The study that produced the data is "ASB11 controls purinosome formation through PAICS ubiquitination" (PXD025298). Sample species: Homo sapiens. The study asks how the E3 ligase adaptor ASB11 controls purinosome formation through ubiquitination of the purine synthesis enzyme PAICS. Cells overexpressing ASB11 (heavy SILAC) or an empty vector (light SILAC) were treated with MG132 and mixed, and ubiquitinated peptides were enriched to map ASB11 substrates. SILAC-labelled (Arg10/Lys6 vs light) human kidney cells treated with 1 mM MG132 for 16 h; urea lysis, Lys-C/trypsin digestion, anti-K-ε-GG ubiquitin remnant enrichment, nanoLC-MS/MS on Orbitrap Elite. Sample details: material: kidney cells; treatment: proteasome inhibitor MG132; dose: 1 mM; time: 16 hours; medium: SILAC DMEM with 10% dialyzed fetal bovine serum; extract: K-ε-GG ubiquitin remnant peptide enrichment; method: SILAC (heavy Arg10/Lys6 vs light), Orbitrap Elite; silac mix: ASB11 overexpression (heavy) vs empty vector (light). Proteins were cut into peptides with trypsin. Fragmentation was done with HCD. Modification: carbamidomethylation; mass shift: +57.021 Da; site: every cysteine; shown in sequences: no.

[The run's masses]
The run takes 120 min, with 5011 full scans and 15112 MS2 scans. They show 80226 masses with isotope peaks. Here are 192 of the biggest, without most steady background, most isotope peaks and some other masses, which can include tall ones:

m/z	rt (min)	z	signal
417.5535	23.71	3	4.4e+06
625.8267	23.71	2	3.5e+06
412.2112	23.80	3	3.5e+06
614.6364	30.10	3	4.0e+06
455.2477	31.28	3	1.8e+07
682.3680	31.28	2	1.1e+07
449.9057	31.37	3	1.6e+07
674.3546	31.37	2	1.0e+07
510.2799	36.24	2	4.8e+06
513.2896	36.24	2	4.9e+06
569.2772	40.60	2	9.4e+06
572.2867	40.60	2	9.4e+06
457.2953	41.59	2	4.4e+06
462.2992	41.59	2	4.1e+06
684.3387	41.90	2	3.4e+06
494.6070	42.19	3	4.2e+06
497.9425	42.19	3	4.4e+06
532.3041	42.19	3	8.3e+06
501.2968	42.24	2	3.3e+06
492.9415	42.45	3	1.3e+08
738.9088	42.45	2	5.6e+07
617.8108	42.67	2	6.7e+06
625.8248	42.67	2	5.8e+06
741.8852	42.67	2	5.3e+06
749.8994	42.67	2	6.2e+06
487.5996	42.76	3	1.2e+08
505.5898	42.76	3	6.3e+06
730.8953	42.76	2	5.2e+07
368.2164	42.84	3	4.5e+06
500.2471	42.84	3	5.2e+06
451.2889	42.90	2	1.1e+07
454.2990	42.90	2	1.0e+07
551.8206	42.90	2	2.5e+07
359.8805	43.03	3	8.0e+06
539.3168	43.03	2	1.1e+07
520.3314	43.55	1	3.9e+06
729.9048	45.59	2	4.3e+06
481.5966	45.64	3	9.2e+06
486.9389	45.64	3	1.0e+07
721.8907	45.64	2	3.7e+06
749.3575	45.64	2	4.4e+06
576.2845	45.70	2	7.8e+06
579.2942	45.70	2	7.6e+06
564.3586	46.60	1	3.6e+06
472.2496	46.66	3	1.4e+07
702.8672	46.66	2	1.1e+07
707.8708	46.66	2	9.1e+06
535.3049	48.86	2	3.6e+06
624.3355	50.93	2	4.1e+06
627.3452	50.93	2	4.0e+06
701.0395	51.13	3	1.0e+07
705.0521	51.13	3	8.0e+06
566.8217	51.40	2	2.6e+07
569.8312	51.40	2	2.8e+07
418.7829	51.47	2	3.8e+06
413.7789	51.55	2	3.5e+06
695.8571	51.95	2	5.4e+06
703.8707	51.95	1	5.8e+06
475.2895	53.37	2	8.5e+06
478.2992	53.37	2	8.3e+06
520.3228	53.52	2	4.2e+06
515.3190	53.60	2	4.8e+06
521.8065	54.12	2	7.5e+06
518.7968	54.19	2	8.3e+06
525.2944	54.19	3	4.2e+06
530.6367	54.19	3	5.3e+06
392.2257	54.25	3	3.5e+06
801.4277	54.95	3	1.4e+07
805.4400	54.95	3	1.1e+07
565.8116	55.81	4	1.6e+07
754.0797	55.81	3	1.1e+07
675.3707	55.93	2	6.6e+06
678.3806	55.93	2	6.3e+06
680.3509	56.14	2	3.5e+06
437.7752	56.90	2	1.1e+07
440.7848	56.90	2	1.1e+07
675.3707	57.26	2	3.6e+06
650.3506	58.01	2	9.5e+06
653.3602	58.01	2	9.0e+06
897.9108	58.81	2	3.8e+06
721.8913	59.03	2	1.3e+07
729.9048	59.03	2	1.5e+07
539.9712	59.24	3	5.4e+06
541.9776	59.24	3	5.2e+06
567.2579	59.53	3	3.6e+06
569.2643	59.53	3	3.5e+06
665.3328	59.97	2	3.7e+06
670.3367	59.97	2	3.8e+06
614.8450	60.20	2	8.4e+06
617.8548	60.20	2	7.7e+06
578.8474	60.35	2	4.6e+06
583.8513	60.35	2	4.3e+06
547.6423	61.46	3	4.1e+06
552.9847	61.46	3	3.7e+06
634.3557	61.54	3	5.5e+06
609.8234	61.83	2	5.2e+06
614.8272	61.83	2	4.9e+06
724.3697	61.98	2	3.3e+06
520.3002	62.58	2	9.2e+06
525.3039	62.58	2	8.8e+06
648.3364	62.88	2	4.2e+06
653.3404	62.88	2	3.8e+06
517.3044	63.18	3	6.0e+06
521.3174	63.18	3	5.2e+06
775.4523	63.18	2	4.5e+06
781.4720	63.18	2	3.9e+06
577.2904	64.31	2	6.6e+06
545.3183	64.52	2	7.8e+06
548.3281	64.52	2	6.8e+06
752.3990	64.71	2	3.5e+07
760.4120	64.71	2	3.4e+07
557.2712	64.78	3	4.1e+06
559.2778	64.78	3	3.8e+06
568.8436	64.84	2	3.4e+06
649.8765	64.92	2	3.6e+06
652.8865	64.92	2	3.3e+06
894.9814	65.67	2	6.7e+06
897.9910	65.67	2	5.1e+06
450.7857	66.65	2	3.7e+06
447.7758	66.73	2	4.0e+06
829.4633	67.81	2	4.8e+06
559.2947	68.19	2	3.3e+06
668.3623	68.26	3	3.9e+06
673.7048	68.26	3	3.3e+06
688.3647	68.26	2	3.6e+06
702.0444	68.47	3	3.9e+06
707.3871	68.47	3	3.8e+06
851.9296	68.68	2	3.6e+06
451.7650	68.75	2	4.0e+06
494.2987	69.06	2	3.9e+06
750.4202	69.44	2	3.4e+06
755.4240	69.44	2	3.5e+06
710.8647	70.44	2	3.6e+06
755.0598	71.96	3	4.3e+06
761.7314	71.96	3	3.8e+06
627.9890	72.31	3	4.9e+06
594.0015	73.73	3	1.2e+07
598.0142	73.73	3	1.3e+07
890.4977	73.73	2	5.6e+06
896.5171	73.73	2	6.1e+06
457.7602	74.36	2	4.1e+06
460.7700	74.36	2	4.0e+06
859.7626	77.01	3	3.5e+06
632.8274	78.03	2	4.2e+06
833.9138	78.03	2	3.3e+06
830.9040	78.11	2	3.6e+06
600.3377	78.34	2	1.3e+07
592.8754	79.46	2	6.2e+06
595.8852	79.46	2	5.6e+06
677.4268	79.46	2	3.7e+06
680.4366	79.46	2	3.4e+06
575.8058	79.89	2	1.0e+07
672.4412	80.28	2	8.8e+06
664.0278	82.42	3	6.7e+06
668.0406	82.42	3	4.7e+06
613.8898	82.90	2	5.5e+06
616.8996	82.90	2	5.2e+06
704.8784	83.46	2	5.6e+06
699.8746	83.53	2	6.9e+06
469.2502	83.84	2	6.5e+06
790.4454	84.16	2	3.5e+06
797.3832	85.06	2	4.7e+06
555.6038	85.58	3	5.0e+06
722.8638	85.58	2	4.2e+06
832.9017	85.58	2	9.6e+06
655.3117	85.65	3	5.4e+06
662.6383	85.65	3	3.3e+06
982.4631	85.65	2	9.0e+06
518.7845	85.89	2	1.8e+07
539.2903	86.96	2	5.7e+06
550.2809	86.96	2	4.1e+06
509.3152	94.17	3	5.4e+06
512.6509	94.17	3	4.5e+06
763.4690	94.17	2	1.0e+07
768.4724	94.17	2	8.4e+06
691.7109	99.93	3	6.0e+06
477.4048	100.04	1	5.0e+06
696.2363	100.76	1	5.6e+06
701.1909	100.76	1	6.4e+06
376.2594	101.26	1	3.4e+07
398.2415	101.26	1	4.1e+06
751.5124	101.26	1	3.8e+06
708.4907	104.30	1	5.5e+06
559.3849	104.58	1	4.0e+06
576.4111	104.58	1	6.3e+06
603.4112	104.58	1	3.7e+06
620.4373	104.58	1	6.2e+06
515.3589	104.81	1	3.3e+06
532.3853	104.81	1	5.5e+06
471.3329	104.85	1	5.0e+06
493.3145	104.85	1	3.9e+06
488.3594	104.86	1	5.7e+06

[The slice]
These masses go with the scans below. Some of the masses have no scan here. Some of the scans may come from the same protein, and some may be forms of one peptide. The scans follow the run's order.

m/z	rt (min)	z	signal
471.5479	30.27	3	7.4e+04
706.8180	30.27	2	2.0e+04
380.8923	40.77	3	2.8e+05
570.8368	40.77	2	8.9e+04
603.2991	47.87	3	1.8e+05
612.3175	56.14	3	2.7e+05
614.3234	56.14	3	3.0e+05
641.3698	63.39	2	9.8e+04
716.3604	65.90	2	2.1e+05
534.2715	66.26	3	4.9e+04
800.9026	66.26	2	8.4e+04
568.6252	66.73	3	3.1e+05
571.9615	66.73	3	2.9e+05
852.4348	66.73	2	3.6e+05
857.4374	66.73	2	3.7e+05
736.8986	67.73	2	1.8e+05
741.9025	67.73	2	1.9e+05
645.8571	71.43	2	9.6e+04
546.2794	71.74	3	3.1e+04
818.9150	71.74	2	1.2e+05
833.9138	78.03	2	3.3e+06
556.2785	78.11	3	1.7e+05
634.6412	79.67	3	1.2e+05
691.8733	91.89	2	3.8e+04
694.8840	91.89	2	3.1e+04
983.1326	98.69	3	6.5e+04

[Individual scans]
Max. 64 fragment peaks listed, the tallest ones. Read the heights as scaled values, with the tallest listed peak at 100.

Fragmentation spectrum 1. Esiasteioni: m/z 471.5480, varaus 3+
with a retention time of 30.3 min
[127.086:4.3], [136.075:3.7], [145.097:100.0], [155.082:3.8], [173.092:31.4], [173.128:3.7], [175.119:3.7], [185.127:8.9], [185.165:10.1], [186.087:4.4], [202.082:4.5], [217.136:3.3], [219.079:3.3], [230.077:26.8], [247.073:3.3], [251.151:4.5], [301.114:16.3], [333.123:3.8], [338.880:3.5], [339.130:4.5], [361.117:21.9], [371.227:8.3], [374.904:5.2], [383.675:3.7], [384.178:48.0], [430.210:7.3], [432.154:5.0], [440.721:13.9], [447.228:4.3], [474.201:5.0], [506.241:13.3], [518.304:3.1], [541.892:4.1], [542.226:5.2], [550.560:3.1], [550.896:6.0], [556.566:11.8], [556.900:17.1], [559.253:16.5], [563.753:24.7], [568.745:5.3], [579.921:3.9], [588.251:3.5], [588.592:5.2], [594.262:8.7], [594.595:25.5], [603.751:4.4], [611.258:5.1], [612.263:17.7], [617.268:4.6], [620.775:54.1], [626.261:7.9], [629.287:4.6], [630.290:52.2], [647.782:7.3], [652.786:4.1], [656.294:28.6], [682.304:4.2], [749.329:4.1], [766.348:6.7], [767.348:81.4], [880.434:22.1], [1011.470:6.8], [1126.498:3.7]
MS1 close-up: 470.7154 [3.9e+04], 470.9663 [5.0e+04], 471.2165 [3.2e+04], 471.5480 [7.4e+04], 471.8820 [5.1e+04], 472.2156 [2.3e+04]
Candidates, best first:
1) TANDMIHAENMR[+10.0083], 99%
Peak labels: 185.127 = y1; 430.210 = y3; 559.253 = y4; 630.290 = y5; 767.348 = y6; 384.178 = y6^2; 880.434 = y7; 440.721 = y7^2; 1011.470 = y8; 506.241 = y8^2; 1126.498 = y9; 563.753 = y9^2; 620.775 = y10^2; 656.294 = y11^2; 173.092 = b2; 542.226 = y4-NH3; 647.782 = y11-NH3^2; 155.082 = b2-H2O; 145.097 = a2; 186.087 = internal-AN; 202.082 = internal-ND-CO; 219.079 = internal-DM-CO; 230.077 = internal-ND; 247.073 = internal-DM; 251.151 = internal-IH; 301.114 = internal-AND; 361.117 = internal-NDM; 432.154 = internal-ANDM; 474.201 = internal-NDMI

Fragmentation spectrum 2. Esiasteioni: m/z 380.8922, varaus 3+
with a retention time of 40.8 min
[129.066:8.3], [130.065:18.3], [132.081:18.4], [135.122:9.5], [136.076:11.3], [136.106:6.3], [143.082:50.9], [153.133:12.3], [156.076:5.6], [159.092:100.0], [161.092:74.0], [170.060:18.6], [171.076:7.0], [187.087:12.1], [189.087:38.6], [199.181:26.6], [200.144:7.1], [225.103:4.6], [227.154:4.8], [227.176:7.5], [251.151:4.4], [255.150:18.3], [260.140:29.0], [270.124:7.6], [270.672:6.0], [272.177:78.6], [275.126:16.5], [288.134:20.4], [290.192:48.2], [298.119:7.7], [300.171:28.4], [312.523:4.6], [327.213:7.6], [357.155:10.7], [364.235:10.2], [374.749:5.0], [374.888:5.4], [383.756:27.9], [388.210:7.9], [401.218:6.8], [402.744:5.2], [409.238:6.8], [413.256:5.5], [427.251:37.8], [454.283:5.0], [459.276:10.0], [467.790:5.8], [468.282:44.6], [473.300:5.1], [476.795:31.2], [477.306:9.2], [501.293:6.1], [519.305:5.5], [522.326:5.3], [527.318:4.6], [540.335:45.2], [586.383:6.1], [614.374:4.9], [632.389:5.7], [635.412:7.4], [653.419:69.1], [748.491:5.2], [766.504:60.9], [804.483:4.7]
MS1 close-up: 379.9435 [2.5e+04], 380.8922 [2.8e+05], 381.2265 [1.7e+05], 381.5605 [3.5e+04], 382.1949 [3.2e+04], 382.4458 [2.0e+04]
Candidates, best first:
1) STWLILHHK[+6.0201], 99%
Peak labels: 153.133 = y1; 290.192 = y2; 427.251 = y3; 540.335 = y4; 270.672 = y4^2; 653.419 = y5; 327.213 = y5^2; 766.504 = y6; 383.756 = y6^2; 476.795 = y7^2; 527.318 = y8^2; 189.087 = b2; 135.122 = y1-H2O; 136.106 = y1-NH3; 272.177 = y2-H2O; 409.238 = y3-H2O; 522.326 = y4-H2O; 468.282 = y7-NH3^2; 171.076 = b2-H2O; 357.155 = b3-H2O; 161.092 = a2; 374.888 = p-H2O^3; 199.181 = internal-LI-CO; 227.176 = internal-LI; 251.151 = internal-LH; 260.140 = internal-TW-CO; 270.124 = internal-TW-H2O; 275.126 = internal-HH; 288.134 = internal-TW; 300.171 = internal-WL; 364.235 = internal-ILH; 388.210 = internal-LHH; 401.218 = internal-TWL; 413.256 = internal-WLI; 501.293 = internal-ILHH; 159.092 = W immonium

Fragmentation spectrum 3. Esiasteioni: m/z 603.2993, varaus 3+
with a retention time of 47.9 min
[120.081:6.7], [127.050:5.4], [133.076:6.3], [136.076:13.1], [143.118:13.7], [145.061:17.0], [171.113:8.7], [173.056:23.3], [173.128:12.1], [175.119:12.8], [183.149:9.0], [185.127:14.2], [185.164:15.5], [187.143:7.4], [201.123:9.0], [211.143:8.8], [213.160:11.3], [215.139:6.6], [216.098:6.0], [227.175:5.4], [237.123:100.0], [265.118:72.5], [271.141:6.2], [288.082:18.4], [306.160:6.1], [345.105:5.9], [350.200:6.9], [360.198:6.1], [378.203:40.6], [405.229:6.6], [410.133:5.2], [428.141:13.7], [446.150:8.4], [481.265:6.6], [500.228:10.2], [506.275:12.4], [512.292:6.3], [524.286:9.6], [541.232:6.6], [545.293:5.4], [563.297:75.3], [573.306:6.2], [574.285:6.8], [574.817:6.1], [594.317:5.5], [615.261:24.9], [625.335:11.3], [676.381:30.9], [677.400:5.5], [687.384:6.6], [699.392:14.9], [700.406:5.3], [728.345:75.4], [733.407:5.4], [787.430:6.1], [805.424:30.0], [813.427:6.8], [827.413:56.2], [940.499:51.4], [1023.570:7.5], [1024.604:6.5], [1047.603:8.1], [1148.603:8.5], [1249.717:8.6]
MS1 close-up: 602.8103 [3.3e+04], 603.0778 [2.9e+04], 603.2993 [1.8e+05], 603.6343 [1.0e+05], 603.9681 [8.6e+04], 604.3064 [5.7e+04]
Candidates, best first:
1) DGDGTITTK[+114.0429]ELGTVMR, 99%
Peak labels: 175.119 = y1; 306.160 = y2; 405.229 = y3; 506.275 = y4; 563.297 = y5; 676.381 = y6; 805.424 = y7; 524.286 = y8^2; 1148.603 = y9; 625.335 = y10^2; 173.056 = b2; 288.082 = b3; 345.105 = b4; 446.150 = b5; 545.293 = y5-H2O; 428.141 = b5-H2O; 541.232 = b6-H2O; 145.061 = a2; 574.285 = internal-TTK[+114.0429]E

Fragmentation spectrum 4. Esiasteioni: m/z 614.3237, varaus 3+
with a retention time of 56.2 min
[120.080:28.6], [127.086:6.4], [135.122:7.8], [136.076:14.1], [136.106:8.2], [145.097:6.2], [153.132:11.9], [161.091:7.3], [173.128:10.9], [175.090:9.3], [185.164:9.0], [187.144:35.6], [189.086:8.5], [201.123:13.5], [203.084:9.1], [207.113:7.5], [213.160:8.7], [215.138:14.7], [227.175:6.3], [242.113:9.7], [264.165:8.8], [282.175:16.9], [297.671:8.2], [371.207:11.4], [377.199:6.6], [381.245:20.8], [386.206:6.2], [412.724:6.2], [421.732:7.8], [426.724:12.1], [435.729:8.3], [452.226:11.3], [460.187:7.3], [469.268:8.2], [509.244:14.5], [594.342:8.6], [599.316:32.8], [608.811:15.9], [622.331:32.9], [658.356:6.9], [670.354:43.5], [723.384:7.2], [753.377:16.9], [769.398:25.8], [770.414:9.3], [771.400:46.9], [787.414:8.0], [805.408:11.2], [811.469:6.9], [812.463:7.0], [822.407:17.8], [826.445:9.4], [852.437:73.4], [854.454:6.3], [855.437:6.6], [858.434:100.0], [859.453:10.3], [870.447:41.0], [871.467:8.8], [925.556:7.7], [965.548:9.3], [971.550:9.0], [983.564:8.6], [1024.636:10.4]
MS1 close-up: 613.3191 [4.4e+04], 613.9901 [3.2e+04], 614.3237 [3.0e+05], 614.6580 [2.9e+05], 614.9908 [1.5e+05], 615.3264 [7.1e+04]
Candidates, best first:
1) VNTHGIFTISTASMVEK[+6.0201], 99%
Peak labels: 153.132 = y1; 282.175 = y2; 381.245 = y3; 599.316 = y5; 670.354 = y6; 771.400 = y7; 386.206 = y7^2; 858.434 = y8; 452.226 = b4; 509.244 = b5; 622.331 = b6; 769.398 = b7; 870.447 = b8; 435.729 = b8^2; 135.122 = y1-H2O; 136.106 = y1-NH3; 264.165 = y2-H2O; 377.199 = y7-H2O^2; 658.356 = y12-NH3^2; 852.437 = b8-H2O; 426.724 = b8-H2O^2; 594.342 = a6; 161.091 = internal-ST-CO; 173.128 = internal-IS-CO; 187.144 = internal-TI-CO; 189.086 = internal-ST; 201.123 = internal-IS; 215.138 = internal-TI; 120.080 = F immonium; 770.414 = b7 isotope

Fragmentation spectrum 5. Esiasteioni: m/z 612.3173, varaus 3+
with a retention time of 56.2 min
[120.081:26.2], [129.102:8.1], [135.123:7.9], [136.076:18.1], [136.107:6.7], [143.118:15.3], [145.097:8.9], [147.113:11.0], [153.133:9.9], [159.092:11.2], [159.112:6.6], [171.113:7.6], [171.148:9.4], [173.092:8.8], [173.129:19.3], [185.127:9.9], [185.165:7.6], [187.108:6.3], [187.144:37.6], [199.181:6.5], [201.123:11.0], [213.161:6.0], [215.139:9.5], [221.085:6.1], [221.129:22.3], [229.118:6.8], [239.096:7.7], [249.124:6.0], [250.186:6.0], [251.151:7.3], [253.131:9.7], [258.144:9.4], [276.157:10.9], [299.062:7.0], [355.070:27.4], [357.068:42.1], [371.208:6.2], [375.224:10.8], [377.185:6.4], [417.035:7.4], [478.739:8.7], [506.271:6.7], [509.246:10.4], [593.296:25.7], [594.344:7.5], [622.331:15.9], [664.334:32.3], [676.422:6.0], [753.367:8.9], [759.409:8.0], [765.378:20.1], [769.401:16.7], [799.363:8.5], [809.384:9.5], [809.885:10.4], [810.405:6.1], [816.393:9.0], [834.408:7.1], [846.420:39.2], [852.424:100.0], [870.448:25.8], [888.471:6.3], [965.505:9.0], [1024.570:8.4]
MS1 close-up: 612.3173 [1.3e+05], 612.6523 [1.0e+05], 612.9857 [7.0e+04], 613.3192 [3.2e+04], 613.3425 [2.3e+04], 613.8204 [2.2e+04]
Relative to scan 4, the neutral mass is about 6.02 Da lighter. Recurring here: scan 4's b5, b6, b7 and b8. Moved by the same mass: scan 4's y1 to 147.113, y2 to 276.157, y3 to 375.224, y5 to 593.296, y6 to 664.334.
Candidates, best first:
1) VNTHGIFTISTASMVEK, 99%
Peak labels: 147.113 = y1; 276.157 = y2; 375.224 = y3; 506.271 = y4; 593.296 = y5; 664.334 = y6; 765.378 = y7; 852.424 = y8; 965.505 = y9; 509.246 = b5; 622.331 = b6; 769.401 = b7; 870.448 = b8; 129.102 = y1-H2O; 258.144 = y2-H2O; 834.408 = y8-H2O; 594.344 = a6; 120.081 = F immonium

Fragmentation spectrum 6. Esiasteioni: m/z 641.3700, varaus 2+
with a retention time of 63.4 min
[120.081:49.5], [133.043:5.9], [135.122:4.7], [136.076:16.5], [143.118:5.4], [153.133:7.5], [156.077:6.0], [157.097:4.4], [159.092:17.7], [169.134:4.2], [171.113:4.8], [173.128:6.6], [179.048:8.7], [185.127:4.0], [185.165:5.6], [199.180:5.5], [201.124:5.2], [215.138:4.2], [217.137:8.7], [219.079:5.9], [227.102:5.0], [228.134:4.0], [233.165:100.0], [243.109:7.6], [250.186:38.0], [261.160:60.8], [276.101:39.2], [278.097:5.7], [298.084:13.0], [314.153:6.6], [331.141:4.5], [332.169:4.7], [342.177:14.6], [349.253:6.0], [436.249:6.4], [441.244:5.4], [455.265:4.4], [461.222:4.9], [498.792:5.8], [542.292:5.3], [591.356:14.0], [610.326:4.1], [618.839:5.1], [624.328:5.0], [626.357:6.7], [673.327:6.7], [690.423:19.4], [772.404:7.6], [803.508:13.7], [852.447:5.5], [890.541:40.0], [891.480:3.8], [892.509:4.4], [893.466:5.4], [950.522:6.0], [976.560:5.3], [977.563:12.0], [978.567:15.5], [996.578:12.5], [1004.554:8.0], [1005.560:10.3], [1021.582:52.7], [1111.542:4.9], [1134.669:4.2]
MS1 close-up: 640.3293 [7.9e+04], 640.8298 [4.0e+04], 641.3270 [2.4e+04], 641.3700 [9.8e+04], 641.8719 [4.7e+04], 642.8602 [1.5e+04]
Candidates, best first:
1) FLMSLVNQVPK[+6.0201], 99%
Peak labels: 153.133 = y1; 250.186 = y2; 349.253 = y3; 591.356 = y5; 690.423 = y6; 803.508 = y7; 890.541 = y8; 1021.582 = y9; 1134.669 = y10; 261.160 = b2; 135.122 = y1-H2O; 1004.554 = y9-NH3; 461.222 = b4-H2O; 233.165 = a2; 173.128 = internal-SL-CO; 201.124 = internal-SL; 219.079 = internal-MS; 228.134 = internal-QV; 243.109 = internal-NQ; 314.153 = internal-LMS-H2O; 332.169 = internal-LMS; 342.177 = internal-VNQ; 441.244 = internal-VNQV; 455.265 = internal-LVNQ; 120.081 = F immonium

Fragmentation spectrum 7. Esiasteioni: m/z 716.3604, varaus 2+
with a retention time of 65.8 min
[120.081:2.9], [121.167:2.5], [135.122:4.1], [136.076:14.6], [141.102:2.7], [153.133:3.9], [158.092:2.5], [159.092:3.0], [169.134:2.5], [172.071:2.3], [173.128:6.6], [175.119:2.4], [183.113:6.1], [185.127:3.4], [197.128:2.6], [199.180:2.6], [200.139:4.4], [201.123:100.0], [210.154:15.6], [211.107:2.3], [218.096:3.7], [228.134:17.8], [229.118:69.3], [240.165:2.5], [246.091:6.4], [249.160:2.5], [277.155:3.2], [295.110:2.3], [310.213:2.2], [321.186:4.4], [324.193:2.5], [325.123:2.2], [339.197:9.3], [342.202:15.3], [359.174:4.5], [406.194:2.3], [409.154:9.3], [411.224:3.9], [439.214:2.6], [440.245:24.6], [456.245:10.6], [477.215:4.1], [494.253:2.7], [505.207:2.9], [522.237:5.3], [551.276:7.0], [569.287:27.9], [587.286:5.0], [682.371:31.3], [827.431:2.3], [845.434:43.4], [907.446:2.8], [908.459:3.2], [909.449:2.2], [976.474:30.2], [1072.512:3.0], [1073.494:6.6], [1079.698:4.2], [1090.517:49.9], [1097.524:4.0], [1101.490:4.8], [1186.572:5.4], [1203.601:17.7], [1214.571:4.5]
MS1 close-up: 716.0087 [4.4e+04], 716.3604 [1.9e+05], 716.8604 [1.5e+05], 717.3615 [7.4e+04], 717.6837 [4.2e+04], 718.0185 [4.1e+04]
Candidates, best first:
1) DLLNMYIETEGK[+6.0201], 99%
Peak labels: 153.133 = y1; 210.154 = y2; 339.197 = y3; 440.245 = y4; 569.287 = y5; 682.371 = y6; 845.434 = y7; 976.474 = y8; 1090.517 = y9; 1203.601 = y10; 229.118 = b2; 342.202 = b3; 456.245 = b4; 587.286 = b5; 135.122 = y1-H2O; 321.186 = y3-H2O; 551.276 = y5-H2O; 827.431 = y7-H2O; 1072.512 = y9-H2O; 1073.494 = y9-NH3; 1186.572 = y10-NH3; 211.107 = b2-H2O; 324.193 = b3-H2O; 439.214 = b4-NH3; 201.123 = a2; 200.139 = internal-LN-CO; 218.096 = internal-NM-CO; 228.134 = internal-LN; 246.091 = internal-NM; 249.160 = internal-YI-CO; 277.155 = internal-YI; 295.110 = internal-MY; 359.174 = internal-LNM; 406.194 = internal-YIE; 409.154 = internal-NMY; 522.237 = internal-LNMY; 136.076 = Y immonium

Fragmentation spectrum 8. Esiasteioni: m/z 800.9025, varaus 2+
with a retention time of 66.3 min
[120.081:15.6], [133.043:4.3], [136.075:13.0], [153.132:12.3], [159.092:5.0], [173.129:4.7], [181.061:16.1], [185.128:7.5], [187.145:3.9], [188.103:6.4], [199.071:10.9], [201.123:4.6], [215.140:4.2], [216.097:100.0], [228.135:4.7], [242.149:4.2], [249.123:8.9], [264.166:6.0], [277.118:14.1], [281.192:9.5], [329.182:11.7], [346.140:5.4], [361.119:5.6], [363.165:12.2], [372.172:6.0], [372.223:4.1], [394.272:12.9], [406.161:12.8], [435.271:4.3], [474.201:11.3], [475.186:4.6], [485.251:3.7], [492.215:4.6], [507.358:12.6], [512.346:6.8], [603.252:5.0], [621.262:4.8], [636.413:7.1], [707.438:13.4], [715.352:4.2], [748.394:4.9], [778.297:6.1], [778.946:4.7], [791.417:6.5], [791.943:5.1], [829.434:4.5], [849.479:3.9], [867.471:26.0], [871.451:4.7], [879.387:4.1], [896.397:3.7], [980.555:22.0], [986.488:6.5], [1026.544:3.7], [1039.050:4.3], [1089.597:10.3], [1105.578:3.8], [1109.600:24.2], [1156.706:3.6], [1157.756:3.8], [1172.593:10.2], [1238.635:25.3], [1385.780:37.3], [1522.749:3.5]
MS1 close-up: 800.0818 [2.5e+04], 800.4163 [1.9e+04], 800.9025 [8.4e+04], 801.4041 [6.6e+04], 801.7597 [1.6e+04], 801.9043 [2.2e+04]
Candidates, best first:
1) SQFEELCAELLQK[+6.0201], 99%
Peak labels: 153.132 = y1; 281.192 = y2; 394.272 = y3; 507.358 = y4; 636.413 = y5; 707.438 = y6; 867.471 = y7; 980.555 = y8; 1109.600 = y9; 1238.635 = y10; 216.097 = b2; 363.165 = b3; 492.215 = b4; 621.262 = b5; 264.166 = y2-NH3; 748.394 = y12-H2O^2; 199.071 = b2-NH3; 346.140 = b3-NH3; 474.201 = b4-H2O; 475.186 = b4-NH3; 603.252 = b5-H2O; 188.103 = a2; 242.149 = internal-LQ; 249.123 = internal-FE-CO; 277.118 = internal-FE; 361.119 = internal-CAE; 372.172 = internal-EEL; 406.161 = internal-FEE; 120.081 = F immonium; 133.043 = C(cam) immonium

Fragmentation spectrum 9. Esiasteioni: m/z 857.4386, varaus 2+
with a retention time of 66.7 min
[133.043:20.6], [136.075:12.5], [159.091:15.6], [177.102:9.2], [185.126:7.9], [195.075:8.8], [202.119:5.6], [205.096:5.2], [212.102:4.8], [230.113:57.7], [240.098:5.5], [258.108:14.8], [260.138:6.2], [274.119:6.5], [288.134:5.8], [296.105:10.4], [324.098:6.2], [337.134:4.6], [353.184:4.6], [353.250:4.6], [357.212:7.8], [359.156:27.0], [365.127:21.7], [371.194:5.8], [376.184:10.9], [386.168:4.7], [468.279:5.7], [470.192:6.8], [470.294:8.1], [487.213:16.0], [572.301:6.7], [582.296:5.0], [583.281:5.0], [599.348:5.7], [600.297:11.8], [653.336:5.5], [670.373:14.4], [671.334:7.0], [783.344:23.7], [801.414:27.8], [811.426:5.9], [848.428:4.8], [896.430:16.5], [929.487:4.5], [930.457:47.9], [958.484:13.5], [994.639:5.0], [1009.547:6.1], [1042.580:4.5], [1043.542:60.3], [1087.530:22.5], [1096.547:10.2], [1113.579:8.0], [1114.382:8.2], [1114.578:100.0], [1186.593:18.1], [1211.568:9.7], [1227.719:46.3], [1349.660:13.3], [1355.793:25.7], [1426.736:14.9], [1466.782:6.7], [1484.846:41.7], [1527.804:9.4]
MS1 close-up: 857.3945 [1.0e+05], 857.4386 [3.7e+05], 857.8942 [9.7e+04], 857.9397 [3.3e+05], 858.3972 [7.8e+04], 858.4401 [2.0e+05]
Candidates, best first:
1) TQEQLALEMAELTAR[+10.0083], 99%
Peak labels: 185.126 = y1; 357.212 = y3; 470.294 = y4; 670.373 = y6; 801.414 = y7; 930.457 = y8; 1043.542 = y9; 1114.578 = y10; 230.113 = b2; 359.156 = b3; 487.213 = b4; 600.297 = b5; 671.334 = b6; 212.102 = b2-H2O; 470.192 = b4-NH3; 896.430 = b8-NH3; 202.119 = a2; 572.301 = a5; 848.428 = p-H2O^2; 240.098 = internal-QE-H2O; 258.108 = internal-QE; 353.184 = internal-EQL-H2O; 371.194 = internal-EQL; 386.168 = internal-QEQ

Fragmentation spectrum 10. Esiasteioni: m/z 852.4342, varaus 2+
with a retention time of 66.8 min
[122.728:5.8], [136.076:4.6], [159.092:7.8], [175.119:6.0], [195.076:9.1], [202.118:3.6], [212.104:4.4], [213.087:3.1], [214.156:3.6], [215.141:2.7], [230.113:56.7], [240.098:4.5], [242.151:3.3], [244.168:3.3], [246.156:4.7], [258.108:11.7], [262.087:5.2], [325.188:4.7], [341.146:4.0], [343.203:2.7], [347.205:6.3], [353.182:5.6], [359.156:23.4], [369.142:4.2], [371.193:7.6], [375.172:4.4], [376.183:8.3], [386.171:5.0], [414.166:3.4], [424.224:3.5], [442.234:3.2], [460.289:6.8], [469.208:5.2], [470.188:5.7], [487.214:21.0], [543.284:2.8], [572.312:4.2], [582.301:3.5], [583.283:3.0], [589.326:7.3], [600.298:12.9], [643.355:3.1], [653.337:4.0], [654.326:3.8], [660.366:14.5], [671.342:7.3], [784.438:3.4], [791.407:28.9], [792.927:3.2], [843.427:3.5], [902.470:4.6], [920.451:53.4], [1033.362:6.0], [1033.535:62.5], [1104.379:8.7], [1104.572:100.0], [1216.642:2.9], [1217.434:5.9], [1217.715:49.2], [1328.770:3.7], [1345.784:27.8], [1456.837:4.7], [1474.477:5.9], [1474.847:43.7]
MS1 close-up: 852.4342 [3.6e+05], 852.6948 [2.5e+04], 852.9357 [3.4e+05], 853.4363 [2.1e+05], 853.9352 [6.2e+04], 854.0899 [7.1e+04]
Against scan 9, the neutral mass is about 10.01 Da lighter. The peaks in common include that scan's b2, b3, b4, b5 and b6. Moved by the same mass: that scan's y1 to 175.119, y3 to 347.205, y4 to 460.289, y6 to 660.366, y7 to 791.407.
Candidates, best first:
1) TQEQLALEMAELTAR, 99%
Peak labels: 175.119 = y1; 246.156 = y2; 347.205 = y3; 460.289 = y4; 589.326 = y5; 660.366 = y6; 791.407 = y7; 920.451 = y8; 1033.535 = y9; 1104.572 = y10; 230.113 = b2; 359.156 = b3; 487.214 = b4; 600.298 = b5; 671.342 = b6; 212.104 = b2-H2O; 213.087 = b2-NH3; 341.146 = b3-H2O; 469.208 = b4-H2O; 470.188 = b4-NH3; 202.118 = a2; 572.312 = a5; 843.427 = p-H2O^2; 214.156 = internal-QL-CO; 215.141 = internal-LT; 240.098 = internal-QE-H2O; 242.151 = internal-QL; 258.108 = internal-QE; 353.182 = internal-EQL-H2O; 371.193 = internal-EQL; 386.171 = internal-QEQ; 442.234 = internal-EQLA

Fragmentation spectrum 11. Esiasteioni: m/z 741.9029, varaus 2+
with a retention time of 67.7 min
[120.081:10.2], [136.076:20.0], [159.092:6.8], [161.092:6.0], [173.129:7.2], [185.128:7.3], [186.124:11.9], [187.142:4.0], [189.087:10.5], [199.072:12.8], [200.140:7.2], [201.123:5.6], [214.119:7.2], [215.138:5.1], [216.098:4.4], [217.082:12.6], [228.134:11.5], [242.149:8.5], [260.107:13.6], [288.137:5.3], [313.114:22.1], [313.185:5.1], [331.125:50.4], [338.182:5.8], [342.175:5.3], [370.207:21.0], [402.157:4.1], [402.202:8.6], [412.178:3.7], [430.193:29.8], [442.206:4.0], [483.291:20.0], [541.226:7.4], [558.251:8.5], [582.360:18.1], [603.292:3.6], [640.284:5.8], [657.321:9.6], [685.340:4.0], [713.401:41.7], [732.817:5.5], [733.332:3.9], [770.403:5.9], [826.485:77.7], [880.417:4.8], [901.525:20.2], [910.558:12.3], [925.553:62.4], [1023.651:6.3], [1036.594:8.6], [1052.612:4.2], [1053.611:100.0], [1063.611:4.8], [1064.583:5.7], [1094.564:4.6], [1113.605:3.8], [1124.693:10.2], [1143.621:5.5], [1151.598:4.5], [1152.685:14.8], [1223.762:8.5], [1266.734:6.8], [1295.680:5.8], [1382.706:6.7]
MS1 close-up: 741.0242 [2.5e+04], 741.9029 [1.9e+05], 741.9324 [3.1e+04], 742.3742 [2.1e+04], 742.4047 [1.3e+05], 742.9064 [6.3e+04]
Candidates, best first:
1) DTNVQVLMVLGAGR[+10.0083], 99%
Peak labels: 185.128 = y1; 242.149 = y2; 313.185 = y3; 370.207 = y4; 483.291 = y5; 582.360 = y6; 713.401 = y7; 826.485 = y8; 925.553 = y9; 1053.611 = y10; 1152.685 = y11; 1266.734 = y12; 217.082 = b2; 331.125 = b3; 430.193 = b4; 558.251 = b5; 657.321 = b6; 770.403 = b7; 1113.605 = b10; 1036.594 = y10-NH3; 199.072 = b2-H2O; 313.114 = b3-H2O; 412.178 = b4-H2O; 541.226 = b5-NH3; 189.087 = a2; 402.202 = a4; 186.124 = internal-NV-CO; 200.140 = internal-VQ-CO; 214.119 = internal-NV; 216.098 = internal-TN; 228.134 = internal-VQ; 342.175 = internal-NVQ

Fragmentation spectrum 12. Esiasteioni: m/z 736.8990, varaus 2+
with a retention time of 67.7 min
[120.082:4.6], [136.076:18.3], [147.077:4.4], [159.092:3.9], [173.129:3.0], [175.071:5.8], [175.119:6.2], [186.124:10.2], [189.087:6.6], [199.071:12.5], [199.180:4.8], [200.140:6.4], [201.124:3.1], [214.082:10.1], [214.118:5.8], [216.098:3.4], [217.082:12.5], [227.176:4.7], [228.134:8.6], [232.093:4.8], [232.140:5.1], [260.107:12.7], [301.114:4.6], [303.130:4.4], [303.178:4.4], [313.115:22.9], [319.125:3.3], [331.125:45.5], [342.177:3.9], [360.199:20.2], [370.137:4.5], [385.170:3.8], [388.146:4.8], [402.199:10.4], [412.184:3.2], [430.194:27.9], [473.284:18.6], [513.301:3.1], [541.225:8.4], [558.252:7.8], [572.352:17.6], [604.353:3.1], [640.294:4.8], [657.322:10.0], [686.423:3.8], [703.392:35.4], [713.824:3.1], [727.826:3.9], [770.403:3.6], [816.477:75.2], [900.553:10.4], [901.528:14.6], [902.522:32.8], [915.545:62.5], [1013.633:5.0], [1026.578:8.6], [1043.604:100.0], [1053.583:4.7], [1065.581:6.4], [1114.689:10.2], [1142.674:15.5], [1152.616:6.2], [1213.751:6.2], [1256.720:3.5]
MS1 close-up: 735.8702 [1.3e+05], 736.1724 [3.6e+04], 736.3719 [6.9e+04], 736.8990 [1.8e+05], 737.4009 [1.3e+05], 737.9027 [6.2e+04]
Compared with scan 11, the neutral mass is about 10.01 Da lighter. Shared peaks include scan 11's b2, b3, b4, b5, b6 and b7. Shifted by that mass: that scan's y1 to 175.119, y2 to 232.140, y3 to 303.178, y4 to 360.199, y5 to 473.284.
Candidates, best first:
1) DTNVQVLMVLGAGR, 99%
Peak labels: 175.119 = y1; 232.140 = y2; 303.178 = y3; 360.199 = y4; 473.284 = y5; 572.352 = y6; 703.392 = y7; 816.477 = y8; 915.545 = y9; 1043.604 = y10; 1142.674 = y11; 1256.720 = y12; 217.082 = b2; 331.125 = b3; 430.194 = b4; 558.252 = b5; 657.322 = b6; 770.403 = b7; 1026.578 = y10-NH3; 199.071 = b2-H2O; 313.115 = b3-H2O; 412.184 = b4-H2O; 541.225 = b5-NH3; 640.294 = b6-NH3; 1152.616 = b11-H2O; 189.087 = a2; 303.130 = a3; 402.199 = a4; 186.124 = internal-NV-CO; 200.140 = internal-VQ-CO; 214.118 = internal-NV; 216.098 = internal-TN; 228.134 = internal-VQ; 342.177 = internal-NVQ
Likely co-fragmented peptide: MQVTITLTSPIIR (2+), giving 260.107 = b2; 686.423 = y6; 900.553 = y8; 1013.633 = y9; 1114.689 = y10; 1213.751 = y11

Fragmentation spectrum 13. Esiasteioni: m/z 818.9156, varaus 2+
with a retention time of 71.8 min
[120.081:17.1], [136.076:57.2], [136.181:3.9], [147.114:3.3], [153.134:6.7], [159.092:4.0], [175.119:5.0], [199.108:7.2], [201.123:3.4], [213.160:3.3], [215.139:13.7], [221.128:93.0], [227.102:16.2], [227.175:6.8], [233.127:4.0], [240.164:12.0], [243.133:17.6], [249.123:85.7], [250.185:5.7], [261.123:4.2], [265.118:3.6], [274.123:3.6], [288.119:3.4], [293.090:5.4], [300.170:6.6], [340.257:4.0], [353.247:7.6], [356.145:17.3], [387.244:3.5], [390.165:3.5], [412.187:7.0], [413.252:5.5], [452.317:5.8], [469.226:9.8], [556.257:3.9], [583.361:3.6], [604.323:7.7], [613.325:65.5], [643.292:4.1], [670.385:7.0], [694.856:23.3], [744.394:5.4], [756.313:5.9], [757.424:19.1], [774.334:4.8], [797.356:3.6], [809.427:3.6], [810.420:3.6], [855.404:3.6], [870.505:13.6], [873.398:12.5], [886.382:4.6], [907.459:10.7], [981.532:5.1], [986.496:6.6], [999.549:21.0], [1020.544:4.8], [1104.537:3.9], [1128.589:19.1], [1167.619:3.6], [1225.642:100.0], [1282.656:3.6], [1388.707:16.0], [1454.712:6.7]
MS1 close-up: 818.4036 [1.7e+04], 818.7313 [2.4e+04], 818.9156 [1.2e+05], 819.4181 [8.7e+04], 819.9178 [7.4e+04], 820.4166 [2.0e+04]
Candidates, best first:
1) TFYPEEISSMVLSK[+6.0201], 99%
Peak labels: 153.134 = y1; 240.164 = y2; 353.247 = y3; 452.317 = y4; 583.361 = y5; 670.385 = y6; 757.424 = y7; 870.505 = y8; 999.549 = y9; 1128.589 = y10; 1225.642 = y11; 613.325 = y11^2; 1388.707 = y12; 694.856 = y12^2; 249.123 = b2; 412.187 = b3; 981.532 = y9-H2O; 604.323 = y11-H2O^2; 221.128 = a2; 199.108 = internal-PE-CO; 201.123 = internal-IS; 213.160 = internal-VL; 215.139 = internal-EI-CO; 227.102 = internal-PE; 233.127 = internal-YP-CO; 243.133 = internal-EI; 261.123 = internal-YP; 356.145 = internal-PEE; 390.165 = internal-YPE; 469.226 = internal-PEEI; 556.257 = internal-PEEIS; 643.292 = internal-PEEISS; 120.081 = F immonium; 136.076 = Y immonium

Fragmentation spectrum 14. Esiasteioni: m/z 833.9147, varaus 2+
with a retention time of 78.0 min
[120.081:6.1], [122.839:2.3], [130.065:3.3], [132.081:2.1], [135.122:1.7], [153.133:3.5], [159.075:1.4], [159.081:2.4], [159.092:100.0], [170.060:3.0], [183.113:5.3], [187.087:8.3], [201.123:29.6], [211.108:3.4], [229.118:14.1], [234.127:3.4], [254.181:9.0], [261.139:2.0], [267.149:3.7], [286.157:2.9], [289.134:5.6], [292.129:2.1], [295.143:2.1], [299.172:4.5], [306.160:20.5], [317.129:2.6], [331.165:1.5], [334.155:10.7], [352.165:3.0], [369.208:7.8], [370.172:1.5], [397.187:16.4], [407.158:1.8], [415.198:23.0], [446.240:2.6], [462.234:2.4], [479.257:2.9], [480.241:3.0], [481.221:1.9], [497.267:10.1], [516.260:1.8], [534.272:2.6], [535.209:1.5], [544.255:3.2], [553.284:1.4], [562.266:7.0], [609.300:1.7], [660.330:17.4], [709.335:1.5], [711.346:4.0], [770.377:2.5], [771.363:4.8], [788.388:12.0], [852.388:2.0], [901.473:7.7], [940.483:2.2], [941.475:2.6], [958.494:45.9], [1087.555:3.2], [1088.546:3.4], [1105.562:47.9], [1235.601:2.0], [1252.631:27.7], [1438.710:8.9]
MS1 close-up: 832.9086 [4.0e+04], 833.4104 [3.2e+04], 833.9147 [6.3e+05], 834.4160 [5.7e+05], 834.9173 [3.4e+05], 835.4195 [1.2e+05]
Candidates, best first:
1) EVWFFGLQYQDTK[+6.0201], 99%
Peak labels: 153.133 = y1; 254.181 = y2; 369.208 = y3; 497.267 = y4; 660.330 = y5; 788.388 = y6; 901.473 = y7; 958.494 = y8; 1105.562 = y9; 553.284 = y9^2; 1252.631 = y10; 1438.710 = y11; 229.118 = b2; 415.198 = b3; 562.266 = b4; 709.335 = b5; 135.122 = y1-H2O; 479.257 = y4-H2O; 480.241 = y4-NH3; 770.377 = y6-H2O; 771.363 = y6-NH3; 940.483 = y8-H2O; 941.475 = y8-NH3; 1087.555 = y9-H2O; 1088.546 = y9-NH3; 1235.601 = y10-NH3; 711.346 = y11-NH3^2; 211.108 = b2-H2O; 397.187 = b3-H2O; 544.255 = b4-H2O; 201.123 = a2; 534.272 = a4; 267.149 = internal-FF-CO; 286.157 = internal-VW; 292.129 = internal-QY; 295.143 = internal-FF; 299.172 = internal-GLQ; 306.160 = internal-WF-CO; 334.155 = internal-WF; 352.165 = internal-FFG; 407.158 = internal-YQD; 446.240 = internal-FGLQ; 462.234 = internal-GLQY; 481.221 = internal-WFF; 535.209 = internal-QYQD; 120.081 = F immonium; 159.092 = W immonium

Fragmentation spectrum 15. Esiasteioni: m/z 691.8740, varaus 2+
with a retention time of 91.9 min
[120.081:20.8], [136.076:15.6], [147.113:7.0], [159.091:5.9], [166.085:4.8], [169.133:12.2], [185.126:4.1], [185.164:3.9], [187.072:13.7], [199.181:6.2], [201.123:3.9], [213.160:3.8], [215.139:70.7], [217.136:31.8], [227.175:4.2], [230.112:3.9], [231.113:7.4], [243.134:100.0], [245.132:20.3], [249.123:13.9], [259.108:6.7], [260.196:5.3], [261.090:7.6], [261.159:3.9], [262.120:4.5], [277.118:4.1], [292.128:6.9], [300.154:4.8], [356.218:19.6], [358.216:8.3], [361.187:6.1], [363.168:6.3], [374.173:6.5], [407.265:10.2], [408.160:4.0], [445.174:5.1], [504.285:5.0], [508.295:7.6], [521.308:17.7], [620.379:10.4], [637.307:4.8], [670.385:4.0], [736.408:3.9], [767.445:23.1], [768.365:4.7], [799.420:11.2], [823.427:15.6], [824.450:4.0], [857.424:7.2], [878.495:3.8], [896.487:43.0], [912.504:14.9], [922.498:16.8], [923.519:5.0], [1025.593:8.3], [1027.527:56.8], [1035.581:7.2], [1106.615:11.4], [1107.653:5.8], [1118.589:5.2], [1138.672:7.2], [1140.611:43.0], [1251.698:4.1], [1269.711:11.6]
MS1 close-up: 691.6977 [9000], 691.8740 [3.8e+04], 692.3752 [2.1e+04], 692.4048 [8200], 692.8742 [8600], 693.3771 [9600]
Candidates, best first:
1) LEIMEFVNFLK, 99%
Peak labels: 147.113 = y1; 260.196 = y2; 407.265 = y3; 521.308 = y4; 620.379 = y5; 767.445 = y6; 896.487 = y7; 1027.527 = y8; 1140.611 = y9; 243.134 = b2; 356.218 = b3; 504.285 = y4-NH3; 215.139 = a2; 217.136 = internal-IM-CO; 245.132 = internal-IM; 249.123 = internal-EF-CO; 259.108 = internal-EF-H2O; 261.090 = internal-ME; 261.159 = internal-FL; 262.120 = internal-NF; 277.118 = internal-EF; 361.187 = internal-FVN; 374.173 = internal-EIM; 408.160 = internal-MEF; 120.081 = F immonium

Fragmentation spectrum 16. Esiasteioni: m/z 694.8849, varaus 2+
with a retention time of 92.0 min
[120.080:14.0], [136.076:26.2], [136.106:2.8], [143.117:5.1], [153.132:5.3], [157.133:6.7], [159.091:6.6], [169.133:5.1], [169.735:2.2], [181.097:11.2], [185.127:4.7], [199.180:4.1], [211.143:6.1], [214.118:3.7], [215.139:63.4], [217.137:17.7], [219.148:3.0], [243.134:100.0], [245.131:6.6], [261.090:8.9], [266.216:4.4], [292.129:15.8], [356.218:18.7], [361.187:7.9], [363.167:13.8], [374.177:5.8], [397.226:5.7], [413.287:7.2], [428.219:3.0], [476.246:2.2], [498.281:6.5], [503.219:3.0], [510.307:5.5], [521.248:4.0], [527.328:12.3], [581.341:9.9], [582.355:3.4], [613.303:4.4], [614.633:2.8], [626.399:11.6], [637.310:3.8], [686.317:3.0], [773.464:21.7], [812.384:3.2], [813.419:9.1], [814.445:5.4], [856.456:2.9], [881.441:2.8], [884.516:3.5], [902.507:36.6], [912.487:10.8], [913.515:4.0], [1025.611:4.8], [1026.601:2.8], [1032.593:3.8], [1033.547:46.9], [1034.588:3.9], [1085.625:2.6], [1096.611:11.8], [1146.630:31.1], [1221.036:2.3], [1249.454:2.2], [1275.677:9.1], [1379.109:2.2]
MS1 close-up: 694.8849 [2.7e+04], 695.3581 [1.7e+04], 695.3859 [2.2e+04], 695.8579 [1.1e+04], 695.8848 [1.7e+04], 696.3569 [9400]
Relative to scan 15, the neutral mass is about 6.02 Da heavier. Recurring here: that scan's b2 and b3. Moved by the same mass: that scan's y1 to 153.132, y2 to 266.216, y3 to 413.287, y4 to 527.328, y5 to 626.399.
Candidates, best first:
1) LEIMEFVNFLK[+6.0201], 99%
Peak labels: 153.132 = y1; 266.216 = y2; 413.287 = y3; 527.328 = y4; 626.399 = y5; 773.464 = y6; 902.507 = y7; 1033.547 = y8; 1146.630 = y9; 1275.677 = y10; 243.134 = b2; 356.218 = b3; 136.106 = y1-NH3; 215.139 = a2; 214.118 = internal-VN; 217.137 = internal-IM-CO; 245.131 = internal-IM; 261.090 = internal-ME; 361.187 = internal-FVN; 374.177 = internal-EIM; 503.219 = internal-EIME; 521.248 = internal-IMEF; 120.080 = F immonium

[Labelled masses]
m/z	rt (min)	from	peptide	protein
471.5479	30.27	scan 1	TANDMIHAENMR[+10.0083]	MSN
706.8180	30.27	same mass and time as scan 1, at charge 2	TANDMIHAENMR[+10.0083]	MSN
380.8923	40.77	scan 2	STWLILHHK[+6.0201]	CYB5A
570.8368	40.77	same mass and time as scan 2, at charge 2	STWLILHHK[+6.0201]	CYB5A
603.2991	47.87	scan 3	DGDGTITTK[+114.0429]ELGTVMR	CALM1
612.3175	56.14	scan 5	VNTHGIFTISTASMVEK	HSPH1
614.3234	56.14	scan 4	VNTHGIFTISTASMVEK[+6.0201]	HSPH1
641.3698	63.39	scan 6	FLMSLVNQVPK[+6.0201]	EIF3F
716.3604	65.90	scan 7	DLLNMYIETEGK[+6.0201]	HSPH1
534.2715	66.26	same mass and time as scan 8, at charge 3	SQFEELCAELLQK[+6.0201]	HSPH1
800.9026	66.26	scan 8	SQFEELCAELLQK[+6.0201]	HSPH1
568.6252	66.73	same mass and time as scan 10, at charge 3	TQEQLALEMAELTAR	MSN
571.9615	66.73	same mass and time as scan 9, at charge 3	TQEQLALEMAELTAR[+10.0083]	MSN
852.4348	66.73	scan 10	TQEQLALEMAELTAR	MSN
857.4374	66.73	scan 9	TQEQLALEMAELTAR[+10.0083]	MSN
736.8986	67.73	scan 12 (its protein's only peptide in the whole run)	DTNVQVLMVLGAGR	PRMT5 (rests on one peptide)
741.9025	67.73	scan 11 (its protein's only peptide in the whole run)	DTNVQVLMVLGAGR[+10.0083]	PRMT5 (rests on one peptide)
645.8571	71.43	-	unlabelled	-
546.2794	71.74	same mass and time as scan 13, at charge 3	TFYPEEISSMVLSK[+6.0201]	HSPA6 (or a close relative)
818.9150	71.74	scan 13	TFYPEEISSMVLSK[+6.0201]	HSPA6 (or a close relative)
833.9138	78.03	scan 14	EVWFFGLQYQDTK[+6.0201]	MSN
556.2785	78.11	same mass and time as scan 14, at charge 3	EVWFFGLQYQDTK[+6.0201]	MSN
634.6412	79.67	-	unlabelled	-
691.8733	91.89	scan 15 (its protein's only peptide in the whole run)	LEIMEFVNFLK	AFG3L2 (rests on one peptide)
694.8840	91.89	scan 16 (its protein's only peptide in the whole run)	LEIMEFVNFLK[+6.0201]	AFG3L2 (rests on one peptide)
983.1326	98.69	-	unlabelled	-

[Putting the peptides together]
- Scans 1, 9, 10 and 14: 3 peptides of Moesin (MSN, P26038). These scans cover residues 41-53, 413-427 and 539-550 of its 577 residues.
- Scans 4, 5, 7 and 8: 3 peptides of Heat shock protein 105 kDa (HSPH1, Q92598). These scans cover residues 304-316, 484-500 and 609-620 of its 858 residues.